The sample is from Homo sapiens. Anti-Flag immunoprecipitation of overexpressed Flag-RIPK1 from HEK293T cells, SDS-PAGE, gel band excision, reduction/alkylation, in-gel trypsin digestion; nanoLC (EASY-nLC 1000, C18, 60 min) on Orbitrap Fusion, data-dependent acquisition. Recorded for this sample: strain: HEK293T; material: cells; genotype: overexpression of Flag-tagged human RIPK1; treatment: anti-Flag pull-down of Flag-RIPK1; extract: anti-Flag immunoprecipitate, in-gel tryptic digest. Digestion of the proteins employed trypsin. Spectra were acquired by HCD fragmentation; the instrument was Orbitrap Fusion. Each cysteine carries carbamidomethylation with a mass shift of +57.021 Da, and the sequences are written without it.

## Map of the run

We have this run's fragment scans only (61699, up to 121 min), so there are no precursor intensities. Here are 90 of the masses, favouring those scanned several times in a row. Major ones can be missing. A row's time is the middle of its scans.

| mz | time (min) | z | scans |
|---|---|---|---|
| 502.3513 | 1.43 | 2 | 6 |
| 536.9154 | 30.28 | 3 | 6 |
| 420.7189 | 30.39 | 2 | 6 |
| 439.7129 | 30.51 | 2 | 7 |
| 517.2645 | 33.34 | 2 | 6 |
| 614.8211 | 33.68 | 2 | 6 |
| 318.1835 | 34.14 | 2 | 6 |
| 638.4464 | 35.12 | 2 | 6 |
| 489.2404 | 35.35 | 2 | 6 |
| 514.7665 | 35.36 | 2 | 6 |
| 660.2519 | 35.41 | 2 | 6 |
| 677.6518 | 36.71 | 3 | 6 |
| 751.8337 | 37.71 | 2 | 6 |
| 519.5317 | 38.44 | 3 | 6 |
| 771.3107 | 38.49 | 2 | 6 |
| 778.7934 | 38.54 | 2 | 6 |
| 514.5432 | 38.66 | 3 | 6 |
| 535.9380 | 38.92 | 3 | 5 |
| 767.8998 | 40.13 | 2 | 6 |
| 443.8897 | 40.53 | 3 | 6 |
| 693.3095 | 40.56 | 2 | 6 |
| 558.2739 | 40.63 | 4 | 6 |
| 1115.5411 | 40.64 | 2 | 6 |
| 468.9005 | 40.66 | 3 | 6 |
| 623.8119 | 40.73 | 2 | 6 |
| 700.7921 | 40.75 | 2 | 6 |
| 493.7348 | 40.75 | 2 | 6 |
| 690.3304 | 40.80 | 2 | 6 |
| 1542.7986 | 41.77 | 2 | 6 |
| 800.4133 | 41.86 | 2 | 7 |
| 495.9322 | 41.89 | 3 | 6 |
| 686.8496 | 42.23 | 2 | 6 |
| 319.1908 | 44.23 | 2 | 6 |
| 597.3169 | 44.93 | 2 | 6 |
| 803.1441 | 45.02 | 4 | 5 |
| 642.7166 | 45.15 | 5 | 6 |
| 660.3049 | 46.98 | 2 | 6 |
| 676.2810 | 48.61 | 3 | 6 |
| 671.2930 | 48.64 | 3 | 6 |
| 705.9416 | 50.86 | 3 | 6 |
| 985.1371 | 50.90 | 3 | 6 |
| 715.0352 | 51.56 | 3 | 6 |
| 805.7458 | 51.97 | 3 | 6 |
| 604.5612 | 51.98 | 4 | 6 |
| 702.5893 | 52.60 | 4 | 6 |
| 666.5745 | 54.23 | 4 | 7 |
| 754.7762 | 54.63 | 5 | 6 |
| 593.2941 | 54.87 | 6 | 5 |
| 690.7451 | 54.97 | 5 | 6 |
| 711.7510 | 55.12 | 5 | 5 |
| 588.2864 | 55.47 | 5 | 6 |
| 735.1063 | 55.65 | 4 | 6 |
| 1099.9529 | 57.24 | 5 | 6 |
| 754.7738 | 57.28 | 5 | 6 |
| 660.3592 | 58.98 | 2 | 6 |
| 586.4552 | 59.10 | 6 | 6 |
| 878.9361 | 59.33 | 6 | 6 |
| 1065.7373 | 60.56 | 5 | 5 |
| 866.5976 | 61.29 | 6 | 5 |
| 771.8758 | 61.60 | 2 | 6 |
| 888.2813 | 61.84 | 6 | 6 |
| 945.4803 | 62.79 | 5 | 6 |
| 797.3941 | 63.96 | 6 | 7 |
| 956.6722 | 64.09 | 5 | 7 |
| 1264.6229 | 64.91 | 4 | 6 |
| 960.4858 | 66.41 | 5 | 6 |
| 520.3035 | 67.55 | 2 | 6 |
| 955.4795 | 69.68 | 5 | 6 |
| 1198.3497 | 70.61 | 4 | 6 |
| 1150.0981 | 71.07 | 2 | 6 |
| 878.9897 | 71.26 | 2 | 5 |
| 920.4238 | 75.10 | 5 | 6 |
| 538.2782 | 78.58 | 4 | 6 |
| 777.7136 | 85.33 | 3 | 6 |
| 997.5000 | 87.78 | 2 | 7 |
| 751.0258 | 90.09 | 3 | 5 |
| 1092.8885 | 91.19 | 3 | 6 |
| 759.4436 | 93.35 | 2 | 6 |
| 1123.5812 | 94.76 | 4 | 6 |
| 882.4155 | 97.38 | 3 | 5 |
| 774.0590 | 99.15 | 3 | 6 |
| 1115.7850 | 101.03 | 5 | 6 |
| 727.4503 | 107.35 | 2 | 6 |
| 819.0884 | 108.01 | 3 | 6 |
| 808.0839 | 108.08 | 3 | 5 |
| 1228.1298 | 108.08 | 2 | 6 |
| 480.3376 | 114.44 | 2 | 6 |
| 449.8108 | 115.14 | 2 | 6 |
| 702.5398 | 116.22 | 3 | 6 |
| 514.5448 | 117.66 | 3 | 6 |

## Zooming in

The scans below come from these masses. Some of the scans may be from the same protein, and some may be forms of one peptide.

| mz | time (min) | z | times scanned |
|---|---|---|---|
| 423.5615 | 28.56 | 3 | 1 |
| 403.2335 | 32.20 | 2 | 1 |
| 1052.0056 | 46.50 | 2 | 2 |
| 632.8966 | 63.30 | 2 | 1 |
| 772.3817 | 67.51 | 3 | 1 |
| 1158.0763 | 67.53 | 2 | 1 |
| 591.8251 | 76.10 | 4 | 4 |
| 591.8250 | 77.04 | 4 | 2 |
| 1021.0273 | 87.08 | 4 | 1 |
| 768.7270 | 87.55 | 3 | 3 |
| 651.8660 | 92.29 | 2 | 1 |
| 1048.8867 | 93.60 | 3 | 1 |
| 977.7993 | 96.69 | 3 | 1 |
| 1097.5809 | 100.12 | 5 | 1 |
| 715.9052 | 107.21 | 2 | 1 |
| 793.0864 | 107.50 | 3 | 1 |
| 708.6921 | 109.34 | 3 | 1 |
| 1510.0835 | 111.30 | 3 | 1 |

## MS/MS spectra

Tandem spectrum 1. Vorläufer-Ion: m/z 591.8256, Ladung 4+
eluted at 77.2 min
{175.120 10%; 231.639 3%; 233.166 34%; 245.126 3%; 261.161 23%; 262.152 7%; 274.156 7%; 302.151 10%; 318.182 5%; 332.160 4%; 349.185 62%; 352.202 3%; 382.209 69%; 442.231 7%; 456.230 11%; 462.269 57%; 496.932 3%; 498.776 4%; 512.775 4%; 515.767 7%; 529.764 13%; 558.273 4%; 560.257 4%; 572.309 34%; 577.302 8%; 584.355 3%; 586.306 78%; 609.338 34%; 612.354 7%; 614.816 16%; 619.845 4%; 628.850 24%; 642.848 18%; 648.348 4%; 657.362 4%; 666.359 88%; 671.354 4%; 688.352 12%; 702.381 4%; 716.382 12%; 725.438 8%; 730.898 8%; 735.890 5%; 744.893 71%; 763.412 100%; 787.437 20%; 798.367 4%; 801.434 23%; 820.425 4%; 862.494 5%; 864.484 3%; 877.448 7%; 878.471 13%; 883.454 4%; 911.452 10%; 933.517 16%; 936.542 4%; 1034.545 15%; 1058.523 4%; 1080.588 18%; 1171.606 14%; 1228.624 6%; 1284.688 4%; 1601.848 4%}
Putative peptide: no reliable match

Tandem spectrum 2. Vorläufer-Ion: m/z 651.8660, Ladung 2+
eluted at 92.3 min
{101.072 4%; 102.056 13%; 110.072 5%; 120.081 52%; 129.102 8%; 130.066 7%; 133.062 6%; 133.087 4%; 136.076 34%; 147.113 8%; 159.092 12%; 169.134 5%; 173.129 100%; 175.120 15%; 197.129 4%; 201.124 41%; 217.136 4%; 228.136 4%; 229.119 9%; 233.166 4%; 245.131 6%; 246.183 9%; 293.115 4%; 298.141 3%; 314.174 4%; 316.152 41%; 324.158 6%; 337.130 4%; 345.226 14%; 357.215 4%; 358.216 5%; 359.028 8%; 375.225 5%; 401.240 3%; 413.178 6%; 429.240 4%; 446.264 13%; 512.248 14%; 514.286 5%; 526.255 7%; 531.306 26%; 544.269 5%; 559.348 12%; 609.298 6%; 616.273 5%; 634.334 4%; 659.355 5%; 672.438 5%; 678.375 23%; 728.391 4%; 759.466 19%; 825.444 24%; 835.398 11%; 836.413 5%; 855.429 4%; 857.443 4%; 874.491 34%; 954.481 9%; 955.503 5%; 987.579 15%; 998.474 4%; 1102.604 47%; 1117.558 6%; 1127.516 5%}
Putative peptide: SLDLDSIIAEVK
Conf.: firm
Also possible: nothing close
Annotated peaks:
imm. E	102.06
y1-H2O	129.10
y1	147.11
a2	173.13
b2	201.12
int(LD)	229.12
y2	246.18
b3-H2O	298.14
int(IAE)	314.17
b3	316.15
y3-H2O	357.22
y3	375.23
a4	401.24
b4	429.24
y4	446.26
b5-H2O	526.26
b5	544.27
y5	559.35
y6	672.44
y7	759.47
y8	874.49
y9	987.58
y10	1102.60
Apparently also in the isolation window: VPNSNPPEYEFFWGLR (3+, m/z 651.32): y1 175.12, b2 197.13, y3 345.23, b5 512.25, y4 531.31, y5 678.38, y6 825.44, b8 835.40, y8 1117.56

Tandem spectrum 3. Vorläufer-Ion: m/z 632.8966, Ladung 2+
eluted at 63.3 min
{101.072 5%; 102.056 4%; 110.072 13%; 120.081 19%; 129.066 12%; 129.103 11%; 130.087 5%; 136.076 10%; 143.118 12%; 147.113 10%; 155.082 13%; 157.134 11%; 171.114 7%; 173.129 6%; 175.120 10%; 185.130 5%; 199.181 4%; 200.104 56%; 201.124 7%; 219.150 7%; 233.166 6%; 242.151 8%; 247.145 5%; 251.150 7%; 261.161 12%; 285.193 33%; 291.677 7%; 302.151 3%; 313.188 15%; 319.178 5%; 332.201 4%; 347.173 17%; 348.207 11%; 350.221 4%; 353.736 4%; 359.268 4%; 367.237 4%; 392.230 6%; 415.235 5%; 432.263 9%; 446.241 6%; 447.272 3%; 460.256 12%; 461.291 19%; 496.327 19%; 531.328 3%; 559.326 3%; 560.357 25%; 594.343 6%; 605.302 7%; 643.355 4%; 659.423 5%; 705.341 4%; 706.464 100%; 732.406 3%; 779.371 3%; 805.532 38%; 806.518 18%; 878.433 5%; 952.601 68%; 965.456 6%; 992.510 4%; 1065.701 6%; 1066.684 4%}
Putative peptide: AGAIFVPIHLVK
Conf.: firm
Also possible: nothing close
Annotated peaks:
a2	101.07
imm. H	110.07
imm. F	120.08
b2	129.07
y1-H2O	129.10
y1-NH3	130.09
y1	147.11
int(AI-CO)	157.13
int(AI)	185.13
b3	200.10
int(FV-CO)	219.15
int(IF-CO)	233.17
int(GAI)	242.15
int(FV)	247.15
int(IH)	251.15
int(IF)	261.16
a4	285.19
b4	313.19
int(AIF)	332.20
int(PIH)	348.21
int(HLV)	350.22
y6(2+)	353.74
y3	359.27
a5	432.26
int(VPIH)	447.27
b5	460.26
int(PIHL)	461.29
y4	496.33
a6	531.33
b6	559.33
y10-NH3(2+)	560.36
y6	706.46
y7	805.53
y8	952.60

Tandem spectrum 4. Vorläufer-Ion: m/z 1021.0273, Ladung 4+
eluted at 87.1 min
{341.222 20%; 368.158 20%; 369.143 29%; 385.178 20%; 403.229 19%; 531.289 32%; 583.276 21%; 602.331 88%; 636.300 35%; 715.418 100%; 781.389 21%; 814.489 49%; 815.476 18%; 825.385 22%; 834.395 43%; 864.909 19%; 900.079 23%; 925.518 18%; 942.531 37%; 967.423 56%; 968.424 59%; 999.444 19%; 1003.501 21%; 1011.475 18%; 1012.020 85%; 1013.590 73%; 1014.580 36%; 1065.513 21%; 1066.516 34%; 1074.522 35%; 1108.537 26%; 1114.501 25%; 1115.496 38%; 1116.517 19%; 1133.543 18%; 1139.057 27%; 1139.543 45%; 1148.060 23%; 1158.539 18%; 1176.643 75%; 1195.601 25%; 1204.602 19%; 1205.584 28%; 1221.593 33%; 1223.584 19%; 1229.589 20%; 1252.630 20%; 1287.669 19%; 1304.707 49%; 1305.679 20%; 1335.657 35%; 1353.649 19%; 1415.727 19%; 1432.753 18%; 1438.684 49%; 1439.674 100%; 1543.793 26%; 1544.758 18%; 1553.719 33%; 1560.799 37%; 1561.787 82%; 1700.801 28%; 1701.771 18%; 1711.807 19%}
Putative peptide: QQELTALYQM[Oxidation]QHLQYQQFLIQQQYAQVLAQQQK
Conf.: good
Also possible: nothing close
Annotated peaks:
int(QVL)	341.22
b3-H2O	368.16
b3-NH3	369.14
y3	403.23
y4	531.29
b5-NH3	583.28
y5	602.33
y6	715.42
y7	814.49
b14(2+)	864.91
y8-NH3	925.52
y8	942.53
y9	1013.59
b17-H2O(2+)	1065.51
b17(2+)	1074.52
b18-H2O(2+)	1139.06
b18-NH3(2+)	1139.54
b18(2+)	1148.06
y10	1176.64
b19-H2O(2+)	1195.60
b19(2+)	1204.60
b10-NH3	1205.58
b20-NH3(2+)	1252.63
y11-NH3	1287.67
y11	1304.71
y12-NH3	1415.73
y12	1432.75
y13-NH3	1543.79
y13	1560.80
b25-NH3(2+)	1561.79
b14-NH3	1711.81

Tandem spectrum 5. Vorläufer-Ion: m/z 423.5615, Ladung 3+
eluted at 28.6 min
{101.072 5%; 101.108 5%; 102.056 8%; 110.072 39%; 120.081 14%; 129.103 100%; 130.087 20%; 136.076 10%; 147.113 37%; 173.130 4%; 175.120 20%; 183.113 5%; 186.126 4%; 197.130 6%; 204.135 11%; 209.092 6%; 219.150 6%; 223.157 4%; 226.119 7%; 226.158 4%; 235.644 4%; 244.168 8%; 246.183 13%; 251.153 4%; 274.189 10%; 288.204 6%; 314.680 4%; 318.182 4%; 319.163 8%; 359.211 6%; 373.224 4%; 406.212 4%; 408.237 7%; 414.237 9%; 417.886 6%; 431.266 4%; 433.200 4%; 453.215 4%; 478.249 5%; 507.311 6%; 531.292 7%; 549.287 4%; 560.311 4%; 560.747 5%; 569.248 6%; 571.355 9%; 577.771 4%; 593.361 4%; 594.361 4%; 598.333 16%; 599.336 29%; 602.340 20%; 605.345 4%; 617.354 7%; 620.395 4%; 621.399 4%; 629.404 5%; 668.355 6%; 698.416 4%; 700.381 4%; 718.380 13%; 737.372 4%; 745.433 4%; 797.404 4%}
Putative peptide: KKFM[Oxidation]GTELNGK
Conf.: firm
Also possible: nothing close
Annotated peaks:
a1	101.11
imm. E	102.06
imm. F	120.08
b2(2+)	129.10
y1-NH3	130.09
y1	147.11
y2-H2O	186.13
y2	204.14
y3	318.18
y4-NH3	414.24
parent-NH3(3+)	417.89
y4	431.27
y5	560.31
y7-H2O	700.38
y7	718.38

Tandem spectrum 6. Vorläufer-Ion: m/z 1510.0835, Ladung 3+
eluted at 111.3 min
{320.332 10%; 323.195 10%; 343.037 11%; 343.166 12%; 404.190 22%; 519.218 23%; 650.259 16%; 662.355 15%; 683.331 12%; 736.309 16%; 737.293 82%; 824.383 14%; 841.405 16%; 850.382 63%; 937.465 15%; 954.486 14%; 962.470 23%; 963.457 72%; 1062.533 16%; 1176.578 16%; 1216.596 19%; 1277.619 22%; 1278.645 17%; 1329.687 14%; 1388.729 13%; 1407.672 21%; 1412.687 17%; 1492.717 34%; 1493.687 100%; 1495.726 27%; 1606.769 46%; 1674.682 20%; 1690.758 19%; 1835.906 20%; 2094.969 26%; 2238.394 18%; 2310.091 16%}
Putative peptide: LDNLQQEIDFLTALYQAELSQMQTQISETNVILSMDNN[Deamidated]R
Conf.: fair
Also possible: LDNLQQEIDFLTALYQAELSQMQTQISETNVILSMDN[Deamidated]NR (speculative)
Annotated peaks (top candidate):
b3	343.17
y3	404.19
y4	519.22
y5	650.26
y6	737.29
b7-NH3	824.38
b7	841.41
y7	850.38
b8-NH3	937.47
b8	954.49
y8	963.46
y9	1062.53
y10	1176.58
b10	1216.60
y11	1277.62
b11	1329.69
b12-H2O	1412.69
y13	1493.69
y14	1606.77
y16	1835.91
y18	2094.97
y20	2310.09

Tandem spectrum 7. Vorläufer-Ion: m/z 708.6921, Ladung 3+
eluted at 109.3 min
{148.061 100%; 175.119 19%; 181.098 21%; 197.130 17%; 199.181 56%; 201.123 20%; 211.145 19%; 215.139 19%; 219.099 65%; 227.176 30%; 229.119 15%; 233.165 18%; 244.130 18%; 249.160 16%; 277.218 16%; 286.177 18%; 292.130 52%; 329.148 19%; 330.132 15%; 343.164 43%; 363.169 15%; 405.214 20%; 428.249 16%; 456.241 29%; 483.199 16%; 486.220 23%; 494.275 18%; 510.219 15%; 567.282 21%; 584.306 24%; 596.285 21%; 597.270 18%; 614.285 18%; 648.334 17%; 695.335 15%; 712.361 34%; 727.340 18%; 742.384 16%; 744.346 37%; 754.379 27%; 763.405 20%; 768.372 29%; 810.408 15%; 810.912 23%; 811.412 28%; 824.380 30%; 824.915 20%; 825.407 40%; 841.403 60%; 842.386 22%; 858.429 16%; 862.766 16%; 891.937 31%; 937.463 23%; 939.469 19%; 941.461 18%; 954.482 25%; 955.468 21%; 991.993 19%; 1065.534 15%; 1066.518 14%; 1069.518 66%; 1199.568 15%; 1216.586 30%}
Putative peptide: LDNLQQEIDFLTALYQAE
Conf.: firm
Also possible: nothing close
Annotated peaks:
y1	148.06
int(LT-H2O)	197.13
a2	201.12
int(LT)	215.14
y2	219.10
b2	229.12
int(LTA)	286.18
int(YQ)	292.13
y3-H2O	329.15
y3-NH3	330.13
b3	343.16
int(YQA)	363.17
int(LYQ)	405.21
a4	428.25
b4	456.24
int(QEID)	486.22
y4	510.22
b5-NH3	567.28
b5	584.31
b6-NH3	695.34
b6	712.36
b7-NH3	824.38
b7	841.40
b8-NH3	937.46
b8	954.48
b9	1069.52
b10-NH3	1199.57
b10	1216.59

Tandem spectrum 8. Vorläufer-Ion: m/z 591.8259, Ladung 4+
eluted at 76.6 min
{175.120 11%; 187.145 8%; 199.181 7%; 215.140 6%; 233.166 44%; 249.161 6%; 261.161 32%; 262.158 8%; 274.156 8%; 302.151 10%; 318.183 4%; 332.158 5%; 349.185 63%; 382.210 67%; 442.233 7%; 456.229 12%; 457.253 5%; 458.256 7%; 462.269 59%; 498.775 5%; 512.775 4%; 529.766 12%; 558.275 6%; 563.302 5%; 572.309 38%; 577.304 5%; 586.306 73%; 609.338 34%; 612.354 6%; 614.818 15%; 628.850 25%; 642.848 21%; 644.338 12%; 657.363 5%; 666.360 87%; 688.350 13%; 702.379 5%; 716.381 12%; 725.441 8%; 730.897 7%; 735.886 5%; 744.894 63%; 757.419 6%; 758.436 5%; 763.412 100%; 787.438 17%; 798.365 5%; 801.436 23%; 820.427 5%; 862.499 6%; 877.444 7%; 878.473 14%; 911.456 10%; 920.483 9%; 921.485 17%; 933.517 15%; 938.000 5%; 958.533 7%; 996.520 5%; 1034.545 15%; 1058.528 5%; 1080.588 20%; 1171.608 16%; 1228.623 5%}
Putative peptide: TLPEIVASLTEGVETTLFLSSR with an M+1 precursor
Conf.: good
Also possible: nothing close
Annotated peaks:
y1	175.12
a2	187.15
b2	215.14
y3-NH3	332.16
y3	349.19
y4	462.27
y5	609.34
y15(2+)	820.43

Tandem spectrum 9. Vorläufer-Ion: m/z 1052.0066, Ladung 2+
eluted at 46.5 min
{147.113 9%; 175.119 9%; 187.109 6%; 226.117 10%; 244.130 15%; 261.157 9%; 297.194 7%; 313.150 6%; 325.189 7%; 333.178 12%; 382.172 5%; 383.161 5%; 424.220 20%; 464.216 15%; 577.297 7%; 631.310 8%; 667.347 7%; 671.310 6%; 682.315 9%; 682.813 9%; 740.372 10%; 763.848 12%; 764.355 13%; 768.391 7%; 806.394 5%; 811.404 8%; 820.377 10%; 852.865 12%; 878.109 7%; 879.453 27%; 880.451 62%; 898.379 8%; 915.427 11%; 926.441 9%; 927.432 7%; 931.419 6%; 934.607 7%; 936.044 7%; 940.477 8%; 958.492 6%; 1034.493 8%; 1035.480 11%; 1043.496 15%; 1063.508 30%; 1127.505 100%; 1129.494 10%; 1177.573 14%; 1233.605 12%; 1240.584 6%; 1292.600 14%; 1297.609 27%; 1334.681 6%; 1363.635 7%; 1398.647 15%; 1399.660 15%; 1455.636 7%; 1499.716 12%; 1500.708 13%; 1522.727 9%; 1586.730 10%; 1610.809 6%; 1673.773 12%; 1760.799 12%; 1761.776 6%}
Putative peptide: GVSVSSSTTGLPDM[Oxidation]TGSVYNK
Conf.: firm
Also possible: nothing close
Annotated peaks:
y1	147.11
b3-H2O	226.12
b3	244.13
y2	261.16
b4-H2O	325.19
y3	424.22
int(SVYN)	464.22
y6	667.35
y7	768.39
b9	806.39
y8	915.43
b11-H2O	958.49
parent-NH3(2+)	1043.50
y10-CH4SO	1063.51
y10	1127.51
y11	1240.58
y12	1297.61
y13	1398.65
y13 isotope	1399.66
y14	1499.72
y14 isotope	1500.71
y15	1586.73
y16	1673.77
y17	1760.80

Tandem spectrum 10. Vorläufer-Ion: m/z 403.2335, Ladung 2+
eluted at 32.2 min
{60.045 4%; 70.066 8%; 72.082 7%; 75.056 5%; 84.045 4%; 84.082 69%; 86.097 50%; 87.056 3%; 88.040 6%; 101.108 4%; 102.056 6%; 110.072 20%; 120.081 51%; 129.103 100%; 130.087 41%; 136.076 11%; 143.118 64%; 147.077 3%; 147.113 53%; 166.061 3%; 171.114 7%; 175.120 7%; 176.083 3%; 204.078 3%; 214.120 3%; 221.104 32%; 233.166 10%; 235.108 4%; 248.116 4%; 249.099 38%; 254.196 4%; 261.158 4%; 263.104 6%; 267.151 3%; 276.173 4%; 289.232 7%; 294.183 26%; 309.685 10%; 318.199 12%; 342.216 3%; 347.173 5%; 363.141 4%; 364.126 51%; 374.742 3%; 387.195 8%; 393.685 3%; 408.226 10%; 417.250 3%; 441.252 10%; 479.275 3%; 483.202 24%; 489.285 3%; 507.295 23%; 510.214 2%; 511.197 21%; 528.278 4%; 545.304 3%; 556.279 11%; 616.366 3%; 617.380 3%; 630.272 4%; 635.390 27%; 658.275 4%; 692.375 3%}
Putative peptide: LFQGVNK
Conf.: firm
Also possible: nothing close
Annotated peaks:
imm. V	72.08
imm. Q-NH3	84.05
imm. K-NH3	84.08
imm. L/I	86.10
imm. N	87.06
imm. K	101.11
imm. F	120.08
y1-H2O	129.10
y1-NH3	130.09
y1	147.11
a2	233.17
b2	261.16
y3-H2O	342.22
y4	417.25
b5-NH3	528.28
b5	545.30
y6	692.38

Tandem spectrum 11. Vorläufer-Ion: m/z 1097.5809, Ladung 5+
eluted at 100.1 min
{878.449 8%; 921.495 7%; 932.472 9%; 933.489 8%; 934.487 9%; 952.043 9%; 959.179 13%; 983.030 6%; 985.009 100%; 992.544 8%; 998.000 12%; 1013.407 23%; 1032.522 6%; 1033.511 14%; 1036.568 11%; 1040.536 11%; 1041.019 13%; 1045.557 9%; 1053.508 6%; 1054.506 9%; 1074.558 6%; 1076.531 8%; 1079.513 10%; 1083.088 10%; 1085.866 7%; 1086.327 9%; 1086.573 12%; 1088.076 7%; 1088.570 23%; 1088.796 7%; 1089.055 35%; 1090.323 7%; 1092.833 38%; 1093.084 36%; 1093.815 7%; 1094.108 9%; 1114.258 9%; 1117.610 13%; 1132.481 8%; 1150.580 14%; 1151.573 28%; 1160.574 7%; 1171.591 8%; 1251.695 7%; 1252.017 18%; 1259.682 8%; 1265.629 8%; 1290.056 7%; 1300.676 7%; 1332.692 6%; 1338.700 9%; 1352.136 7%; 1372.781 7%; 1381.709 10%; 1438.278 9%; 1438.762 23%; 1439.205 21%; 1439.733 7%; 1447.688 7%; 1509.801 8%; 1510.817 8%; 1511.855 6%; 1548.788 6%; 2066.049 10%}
Putative peptide: unidentified

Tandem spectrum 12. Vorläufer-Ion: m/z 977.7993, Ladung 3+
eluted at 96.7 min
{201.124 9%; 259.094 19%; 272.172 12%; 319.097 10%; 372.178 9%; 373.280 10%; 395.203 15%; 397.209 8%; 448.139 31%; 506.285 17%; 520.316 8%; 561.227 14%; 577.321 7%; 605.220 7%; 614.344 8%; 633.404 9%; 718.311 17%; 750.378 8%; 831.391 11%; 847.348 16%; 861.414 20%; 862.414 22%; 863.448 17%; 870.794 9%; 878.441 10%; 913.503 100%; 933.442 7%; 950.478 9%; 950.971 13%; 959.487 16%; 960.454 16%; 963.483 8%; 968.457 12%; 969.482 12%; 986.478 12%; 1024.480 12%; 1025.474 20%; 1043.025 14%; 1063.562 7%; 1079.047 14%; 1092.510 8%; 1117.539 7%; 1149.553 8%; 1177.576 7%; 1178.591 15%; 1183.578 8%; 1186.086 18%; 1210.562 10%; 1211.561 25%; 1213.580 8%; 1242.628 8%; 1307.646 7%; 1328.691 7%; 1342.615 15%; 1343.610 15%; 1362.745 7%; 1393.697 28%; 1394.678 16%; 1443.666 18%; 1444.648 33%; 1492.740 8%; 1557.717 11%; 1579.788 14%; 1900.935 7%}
Putative peptide: [Acetyl]-M[Oxidation]EELSQALASSFSVSQDLNSTAAPHPR
Conf.: firm
Also possible: nothing close
Annotated peaks:
y2	272.17
b2	319.10
int(EEL)	372.18
b3	448.14
y4	506.29
b4	561.23
y5	577.32
b7	847.35
y9-NH3	933.44
y9	950.48
y18(2+)	950.97
y19(2+)	986.48
y20(2+)	1043.03
y10	1063.56
y23-NH3(2+)	1177.58
y11	1178.59
y23(2+)	1186.09
y24(2+)	1242.63
y13	1393.70
y14	1492.74
y15	1579.79
y18	1900.94

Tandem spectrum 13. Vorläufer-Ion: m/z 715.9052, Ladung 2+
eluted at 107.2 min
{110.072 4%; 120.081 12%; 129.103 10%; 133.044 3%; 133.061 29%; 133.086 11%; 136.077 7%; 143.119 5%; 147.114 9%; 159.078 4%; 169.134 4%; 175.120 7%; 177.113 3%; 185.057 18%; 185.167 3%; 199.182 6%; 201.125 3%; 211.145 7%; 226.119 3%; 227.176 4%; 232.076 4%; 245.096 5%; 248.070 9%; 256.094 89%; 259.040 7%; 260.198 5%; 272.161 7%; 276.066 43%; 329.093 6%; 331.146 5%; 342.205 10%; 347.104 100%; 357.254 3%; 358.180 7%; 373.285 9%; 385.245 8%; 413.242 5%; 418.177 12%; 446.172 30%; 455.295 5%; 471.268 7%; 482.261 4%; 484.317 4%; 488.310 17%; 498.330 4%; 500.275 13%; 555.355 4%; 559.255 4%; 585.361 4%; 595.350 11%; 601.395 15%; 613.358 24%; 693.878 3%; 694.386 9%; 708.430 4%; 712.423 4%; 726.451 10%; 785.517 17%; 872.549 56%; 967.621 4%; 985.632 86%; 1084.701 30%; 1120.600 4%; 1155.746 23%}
Putative peptide: DCAVLSAIIDLIK
Conf.: firm
Also possible: nothing close
Annotated peaks:
y1-H2O	129.10
imm. C(cam)	133.04
y1	147.11
int(SA)	159.08
int(II-CO)	199.18
int(LS)	201.13
int(II)	227.18
int(CA)	232.08
a2	248.07
y2	260.20
int(LSA)	272.16
b2	276.07
b3-H2O	329.09
int(CAV)	331.15
int(IID)	342.21
b3	347.10
y3	373.29
int(LSAI)	385.25
int(AIID)	413.24
a4	418.18
b4	446.17
y9-H2O(2+)	484.32
y4	488.31
b5	559.26
y5	601.40
y7	785.52
y8	872.55
y9-H2O	967.62
y9	985.63
y10	1084.70
y11	1155.75

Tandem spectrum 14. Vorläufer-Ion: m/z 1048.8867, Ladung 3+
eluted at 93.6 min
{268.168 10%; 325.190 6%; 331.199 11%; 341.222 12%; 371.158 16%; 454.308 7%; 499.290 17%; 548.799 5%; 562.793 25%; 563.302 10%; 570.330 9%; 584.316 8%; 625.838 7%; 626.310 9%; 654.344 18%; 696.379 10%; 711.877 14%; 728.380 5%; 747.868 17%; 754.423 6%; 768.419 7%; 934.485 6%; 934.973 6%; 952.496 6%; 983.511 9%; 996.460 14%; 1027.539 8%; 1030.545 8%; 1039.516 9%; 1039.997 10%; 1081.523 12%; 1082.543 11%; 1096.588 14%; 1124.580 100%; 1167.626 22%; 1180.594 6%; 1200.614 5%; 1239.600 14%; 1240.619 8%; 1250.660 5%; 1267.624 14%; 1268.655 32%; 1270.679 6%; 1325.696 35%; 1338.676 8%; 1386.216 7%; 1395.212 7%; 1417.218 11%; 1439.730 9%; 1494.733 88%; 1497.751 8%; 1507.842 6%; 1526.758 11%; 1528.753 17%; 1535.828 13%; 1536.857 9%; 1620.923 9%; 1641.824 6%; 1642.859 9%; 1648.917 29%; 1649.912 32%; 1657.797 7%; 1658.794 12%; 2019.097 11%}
Putative peptide: RPLDVDWTLATGPLLPSADPPCSLAPAPSK with an M+2 precursor
Conf.: firm
Also possible: nothing close
Annotated peaks:
int(GPL)	268.17
y3	331.20
int(PSAD)	371.16
y5	499.29
b9(2+)	548.80
y11(2+)	562.79
y6	570.33
b10(2+)	584.32
b11-H2O(2+)	625.84
b12-H2O(2+)	654.34
b6	696.38
b13(2+)	711.88
y15(2+)	747.87
b14(2+)	768.42
b8	983.51
y10	1027.54
b9	1096.59
y11	1124.58
b10	1167.63
y12	1239.60
b11-H2O	1250.66
b11	1268.66
b12	1325.70
y15	1494.73
a14	1507.84
b14	1535.83
a15	1620.92
b15	1648.92
b15 isotope	1649.91
b19	2019.10

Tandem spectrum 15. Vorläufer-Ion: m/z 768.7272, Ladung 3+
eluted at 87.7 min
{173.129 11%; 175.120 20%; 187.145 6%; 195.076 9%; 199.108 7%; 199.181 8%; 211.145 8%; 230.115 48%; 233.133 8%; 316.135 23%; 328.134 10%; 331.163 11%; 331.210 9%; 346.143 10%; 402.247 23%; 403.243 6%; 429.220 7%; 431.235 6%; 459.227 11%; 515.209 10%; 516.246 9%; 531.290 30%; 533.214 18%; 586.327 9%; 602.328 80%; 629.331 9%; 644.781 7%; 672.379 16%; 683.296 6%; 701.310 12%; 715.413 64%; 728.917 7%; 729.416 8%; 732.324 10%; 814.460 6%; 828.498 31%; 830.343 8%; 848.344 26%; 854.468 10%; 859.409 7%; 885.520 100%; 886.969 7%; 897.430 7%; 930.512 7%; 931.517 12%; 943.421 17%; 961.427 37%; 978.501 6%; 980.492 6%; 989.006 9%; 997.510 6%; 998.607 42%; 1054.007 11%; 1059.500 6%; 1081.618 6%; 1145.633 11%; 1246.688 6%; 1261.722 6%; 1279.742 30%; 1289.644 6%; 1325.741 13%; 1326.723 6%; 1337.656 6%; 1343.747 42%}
Putative peptide: TQTSDPAM[Oxidation]LPTM[Oxidation]IGLLAEAGVR
Conf.: firm
Also possible: nothing close
Annotated peaks:
y1	175.12
int(PT)	199.11
int(LP)	211.15
b2	230.12
int(PAM[Oxidation])	316.14
int(PTM[Oxidation]-H2O)	328.13
b3	331.16
y3	331.21
int(PTM[Oxidation])	346.14
y4	402.25
int(PAM[Oxidation]L)	429.22
int(M[Oxidation]IGL)	431.24
int(M[Oxidation]LPT)	459.23
b5-H2O	515.21
y5	531.29
y6	602.33
int(PTM[Oxidation]IGL)	629.33
y13(2+)	672.38
b7-H2O	683.30
b7	701.31
y7	715.41
y14(2+)	728.92
y14(2+) isotope	729.42
y8	828.50
b8-H2O	830.34
b8	848.34
y9	885.52
b9-CH4SO	897.43
b9-H2O	943.42
b9	961.43
y19-H2O(2+)	978.50
y10	998.61
y11	1145.63
y12	1246.69
y13-CH4SO	1279.74
y13-H2O	1325.74
y13-NH3	1326.72
y13	1343.75

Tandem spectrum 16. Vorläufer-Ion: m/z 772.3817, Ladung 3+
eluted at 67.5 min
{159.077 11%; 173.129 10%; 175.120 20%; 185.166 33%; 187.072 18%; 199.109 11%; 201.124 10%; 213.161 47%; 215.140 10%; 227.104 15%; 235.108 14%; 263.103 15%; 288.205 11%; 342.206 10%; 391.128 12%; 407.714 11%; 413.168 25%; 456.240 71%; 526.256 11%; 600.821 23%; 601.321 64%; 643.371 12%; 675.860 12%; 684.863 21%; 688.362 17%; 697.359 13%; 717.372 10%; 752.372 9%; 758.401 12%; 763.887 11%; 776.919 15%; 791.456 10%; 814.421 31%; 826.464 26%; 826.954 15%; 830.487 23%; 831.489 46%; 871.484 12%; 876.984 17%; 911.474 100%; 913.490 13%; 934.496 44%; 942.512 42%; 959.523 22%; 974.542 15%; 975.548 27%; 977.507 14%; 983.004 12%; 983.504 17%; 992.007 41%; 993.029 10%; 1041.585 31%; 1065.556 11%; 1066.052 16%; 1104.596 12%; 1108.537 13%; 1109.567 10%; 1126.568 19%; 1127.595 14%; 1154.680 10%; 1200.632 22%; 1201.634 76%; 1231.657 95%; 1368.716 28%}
Putative peptide: DDLSLYGASPGLGGTPPSQNNVR
Conf.: good
Also possible: nothing close
Annotated peaks:
y1	175.12
y7(2+)	407.71
b4-H2O	413.17
y8(2+)	456.24
b5-H2O	526.26
y14-H2O(2+)	688.36
y6	717.37
y7	814.42
y8	911.47
y20-H2O(2+)	977.51
y11	1126.57
Apparently also in the isolation window: VLEPEGSPSLCLLK (2+, m/z 771.42): b2 213.16, b3 342.21, y7 830.49, y9 974.54, y11 1200.63

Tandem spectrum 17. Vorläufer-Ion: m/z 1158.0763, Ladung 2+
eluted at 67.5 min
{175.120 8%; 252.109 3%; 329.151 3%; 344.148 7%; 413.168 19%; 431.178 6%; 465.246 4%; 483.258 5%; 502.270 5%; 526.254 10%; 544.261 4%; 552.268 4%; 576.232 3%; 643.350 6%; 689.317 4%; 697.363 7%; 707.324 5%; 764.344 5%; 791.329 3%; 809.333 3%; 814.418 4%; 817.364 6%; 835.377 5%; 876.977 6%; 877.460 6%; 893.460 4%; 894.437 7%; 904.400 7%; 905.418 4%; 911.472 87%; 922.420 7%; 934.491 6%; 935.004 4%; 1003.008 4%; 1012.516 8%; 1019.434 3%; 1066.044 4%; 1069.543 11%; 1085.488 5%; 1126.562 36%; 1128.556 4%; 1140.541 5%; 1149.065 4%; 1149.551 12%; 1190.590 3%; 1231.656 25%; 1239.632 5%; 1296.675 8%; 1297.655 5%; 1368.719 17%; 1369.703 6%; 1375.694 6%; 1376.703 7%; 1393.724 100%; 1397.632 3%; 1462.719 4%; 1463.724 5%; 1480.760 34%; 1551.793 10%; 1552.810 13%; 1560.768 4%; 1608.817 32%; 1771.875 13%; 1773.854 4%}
Same neutral mass as scan 16, at another charge and at about the same time. Shared peaks include scan 16's y1, y7, y8 and y11.
Putative peptide: DDLSLYGASPGLGGTPPSQNNVR
Conf.: firm
Also possible: nothing close
Annotated peaks:
y1	175.12
b3	344.15
b4-H2O	413.17
b4	431.18
int(PGLGGT)	483.26
y4	502.27
b5-H2O	526.25
b5	544.26
b6-H2O	689.32
y14(2+)	697.36
b6	707.32
b7	764.34
y7	814.42
b8-H2O	817.36
b8	835.38
y8-H2O	893.46
y8-NH3	894.44
b9-H2O	904.40
y8	911.47
b9	922.42
y9	1012.52
y10	1069.54
y11	1126.56
parent-H2O(2+)	1149.07
parent-NH3(2+)	1149.55
y12	1239.63
y13	1296.68
y14-H2O	1375.69
y14-NH3	1376.70
y14	1393.72
y15-H2O	1462.72
y15-NH3	1463.72
y15	1480.76
y16	1551.79
y16 isotope	1552.81
y17	1608.82
y18	1771.88

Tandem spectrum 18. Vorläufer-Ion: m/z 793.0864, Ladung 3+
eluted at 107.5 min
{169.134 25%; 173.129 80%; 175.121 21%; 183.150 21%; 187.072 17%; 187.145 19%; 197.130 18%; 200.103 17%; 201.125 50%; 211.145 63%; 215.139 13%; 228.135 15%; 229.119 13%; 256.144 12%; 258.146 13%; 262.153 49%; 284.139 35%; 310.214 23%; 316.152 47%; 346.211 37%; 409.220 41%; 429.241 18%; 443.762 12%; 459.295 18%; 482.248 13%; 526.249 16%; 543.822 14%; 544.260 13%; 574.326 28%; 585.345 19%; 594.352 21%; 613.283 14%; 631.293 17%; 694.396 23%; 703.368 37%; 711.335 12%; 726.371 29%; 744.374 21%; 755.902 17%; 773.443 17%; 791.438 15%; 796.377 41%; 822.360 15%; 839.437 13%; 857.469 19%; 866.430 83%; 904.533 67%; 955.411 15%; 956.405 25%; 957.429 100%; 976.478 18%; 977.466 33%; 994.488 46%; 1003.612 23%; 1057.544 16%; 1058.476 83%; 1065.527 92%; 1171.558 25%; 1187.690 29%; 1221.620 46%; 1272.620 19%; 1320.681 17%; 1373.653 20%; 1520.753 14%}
Compared with scan 2, the neutral mass is about 1074.52 Da heavier. Recurring here: scan 2's b2, b3, b4 and b5. Shifted by that mass: scan 2's y1 to 1221.62 (y10 here), y2 to 1320.68 (y11 here), y4 to 1520.75 (y13 here).
Putative peptide: SLDLDSIIAEVK[Formyl]AQYEDIAQK
Conf.: good
Also possible: nothing close
Annotated peaks:
a2	173.13
int(AQ)	200.10
b2	201.13
int(K[Formyl]A)	228.14
int(LD)	229.12
y2-NH3	258.15
b3	316.15
y3	346.21
b4	429.24
y4	459.30
b5-H2O	526.25
b5	544.26
y5	574.33
b6-H2O	613.28
b6	631.29
y6	703.37
b7-H2O	726.37
b7	744.37
b8	857.47
y7	866.43
y8-H2O	976.48
y8-NH3	977.47
y8	994.49
b10	1057.54
y9	1065.53
y10	1221.62
y11	1320.68
y13	1520.75

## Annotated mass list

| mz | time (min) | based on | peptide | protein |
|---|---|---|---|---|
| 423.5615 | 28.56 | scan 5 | KKFM[Oxidation]GTELNGK | PHGDH |
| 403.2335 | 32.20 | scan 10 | LFQGVNK | GIGYF2 |
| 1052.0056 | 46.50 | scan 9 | GVSVSSSTTGLPDM[Oxidation]TGSVYNK | UBAP2 |
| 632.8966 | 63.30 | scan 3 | AGAIFVPIHLVK | C15orf39 |
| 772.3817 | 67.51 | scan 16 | DDLSLYGASPGLGGTPPSQNNVR | C15orf39 |
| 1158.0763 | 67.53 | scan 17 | DDLSLYGASPGLGGTPPSQNNVR | C15orf39 |
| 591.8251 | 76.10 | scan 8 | TLPEIVASLTEGVETTLFLSSR with an M+1 precursor | - |
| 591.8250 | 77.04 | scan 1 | no label | - |
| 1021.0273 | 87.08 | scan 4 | QQELTALYQM[Oxidation]QHLQYQQFLIQQQYAQVLAQQQK | GIGYF2 |
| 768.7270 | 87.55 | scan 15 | TQTSDPAM[Oxidation]LPTM[Oxidation]IGLLAEAGVR | PHGDH |
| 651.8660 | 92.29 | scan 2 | SLDLDSIIAEVK | KRT1 (or a close relative), a contaminant |
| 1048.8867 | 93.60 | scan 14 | RPLDVDWTLATGPLLPSADPPCSLAPAPSK with an M+2 precursor | C15orf39 |
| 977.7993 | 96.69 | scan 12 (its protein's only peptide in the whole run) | [Acetyl]-M[Oxidation]EELSQALASSFSVSQDLNSTAAPHPR | SNUPN (rests on one peptide) |
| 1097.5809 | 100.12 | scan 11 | no label | - |
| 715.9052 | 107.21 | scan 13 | DCAVLSAIIDLIK | DHX36 |
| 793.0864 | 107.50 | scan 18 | SLDLDSIIAEVK[Formyl]AQYEDIAQK | KRT1 (or a close relative), a contaminant |
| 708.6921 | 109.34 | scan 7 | LDNLQQEIDFLTALYQAE | KRT1 (or a close relative), a contaminant |
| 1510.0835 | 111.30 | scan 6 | LDNLQQEIDFLTALYQAELSQMQTQISETNVILSMDNN[Deamidated]R (site uncertain) | KRT1 (or a close relative), a contaminant |

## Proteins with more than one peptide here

- Scans 2, 6, 7 and 18: 4 peptides of Keratin, type II cytoskeletal 1 (KRT1, P04264), a common contaminant. These scans cover residues 305-364 of its 644 residues.
- Scans 3, 14, 16 and 17: 3 peptides of Uncharacterized protein C15orf39 (C15orf39, Q6ZRI6). These scans cover residues 153-182, 383-405 and 839-850 of its 1047 residues.
- Scans 4 and 10: 2 peptides of GRB10-interacting GYF protein 2 (GIGYF2, Q6Y7W6). These scans cover residues 613-645 and 1124-1130 of its 1299 residues.
- Scans 5 and 15: 2 peptides of D-3-phosphoglycerate dehydrogenase (PHGDH, O43175). These scans cover residues 136-146 and 470-491 of its 533 residues.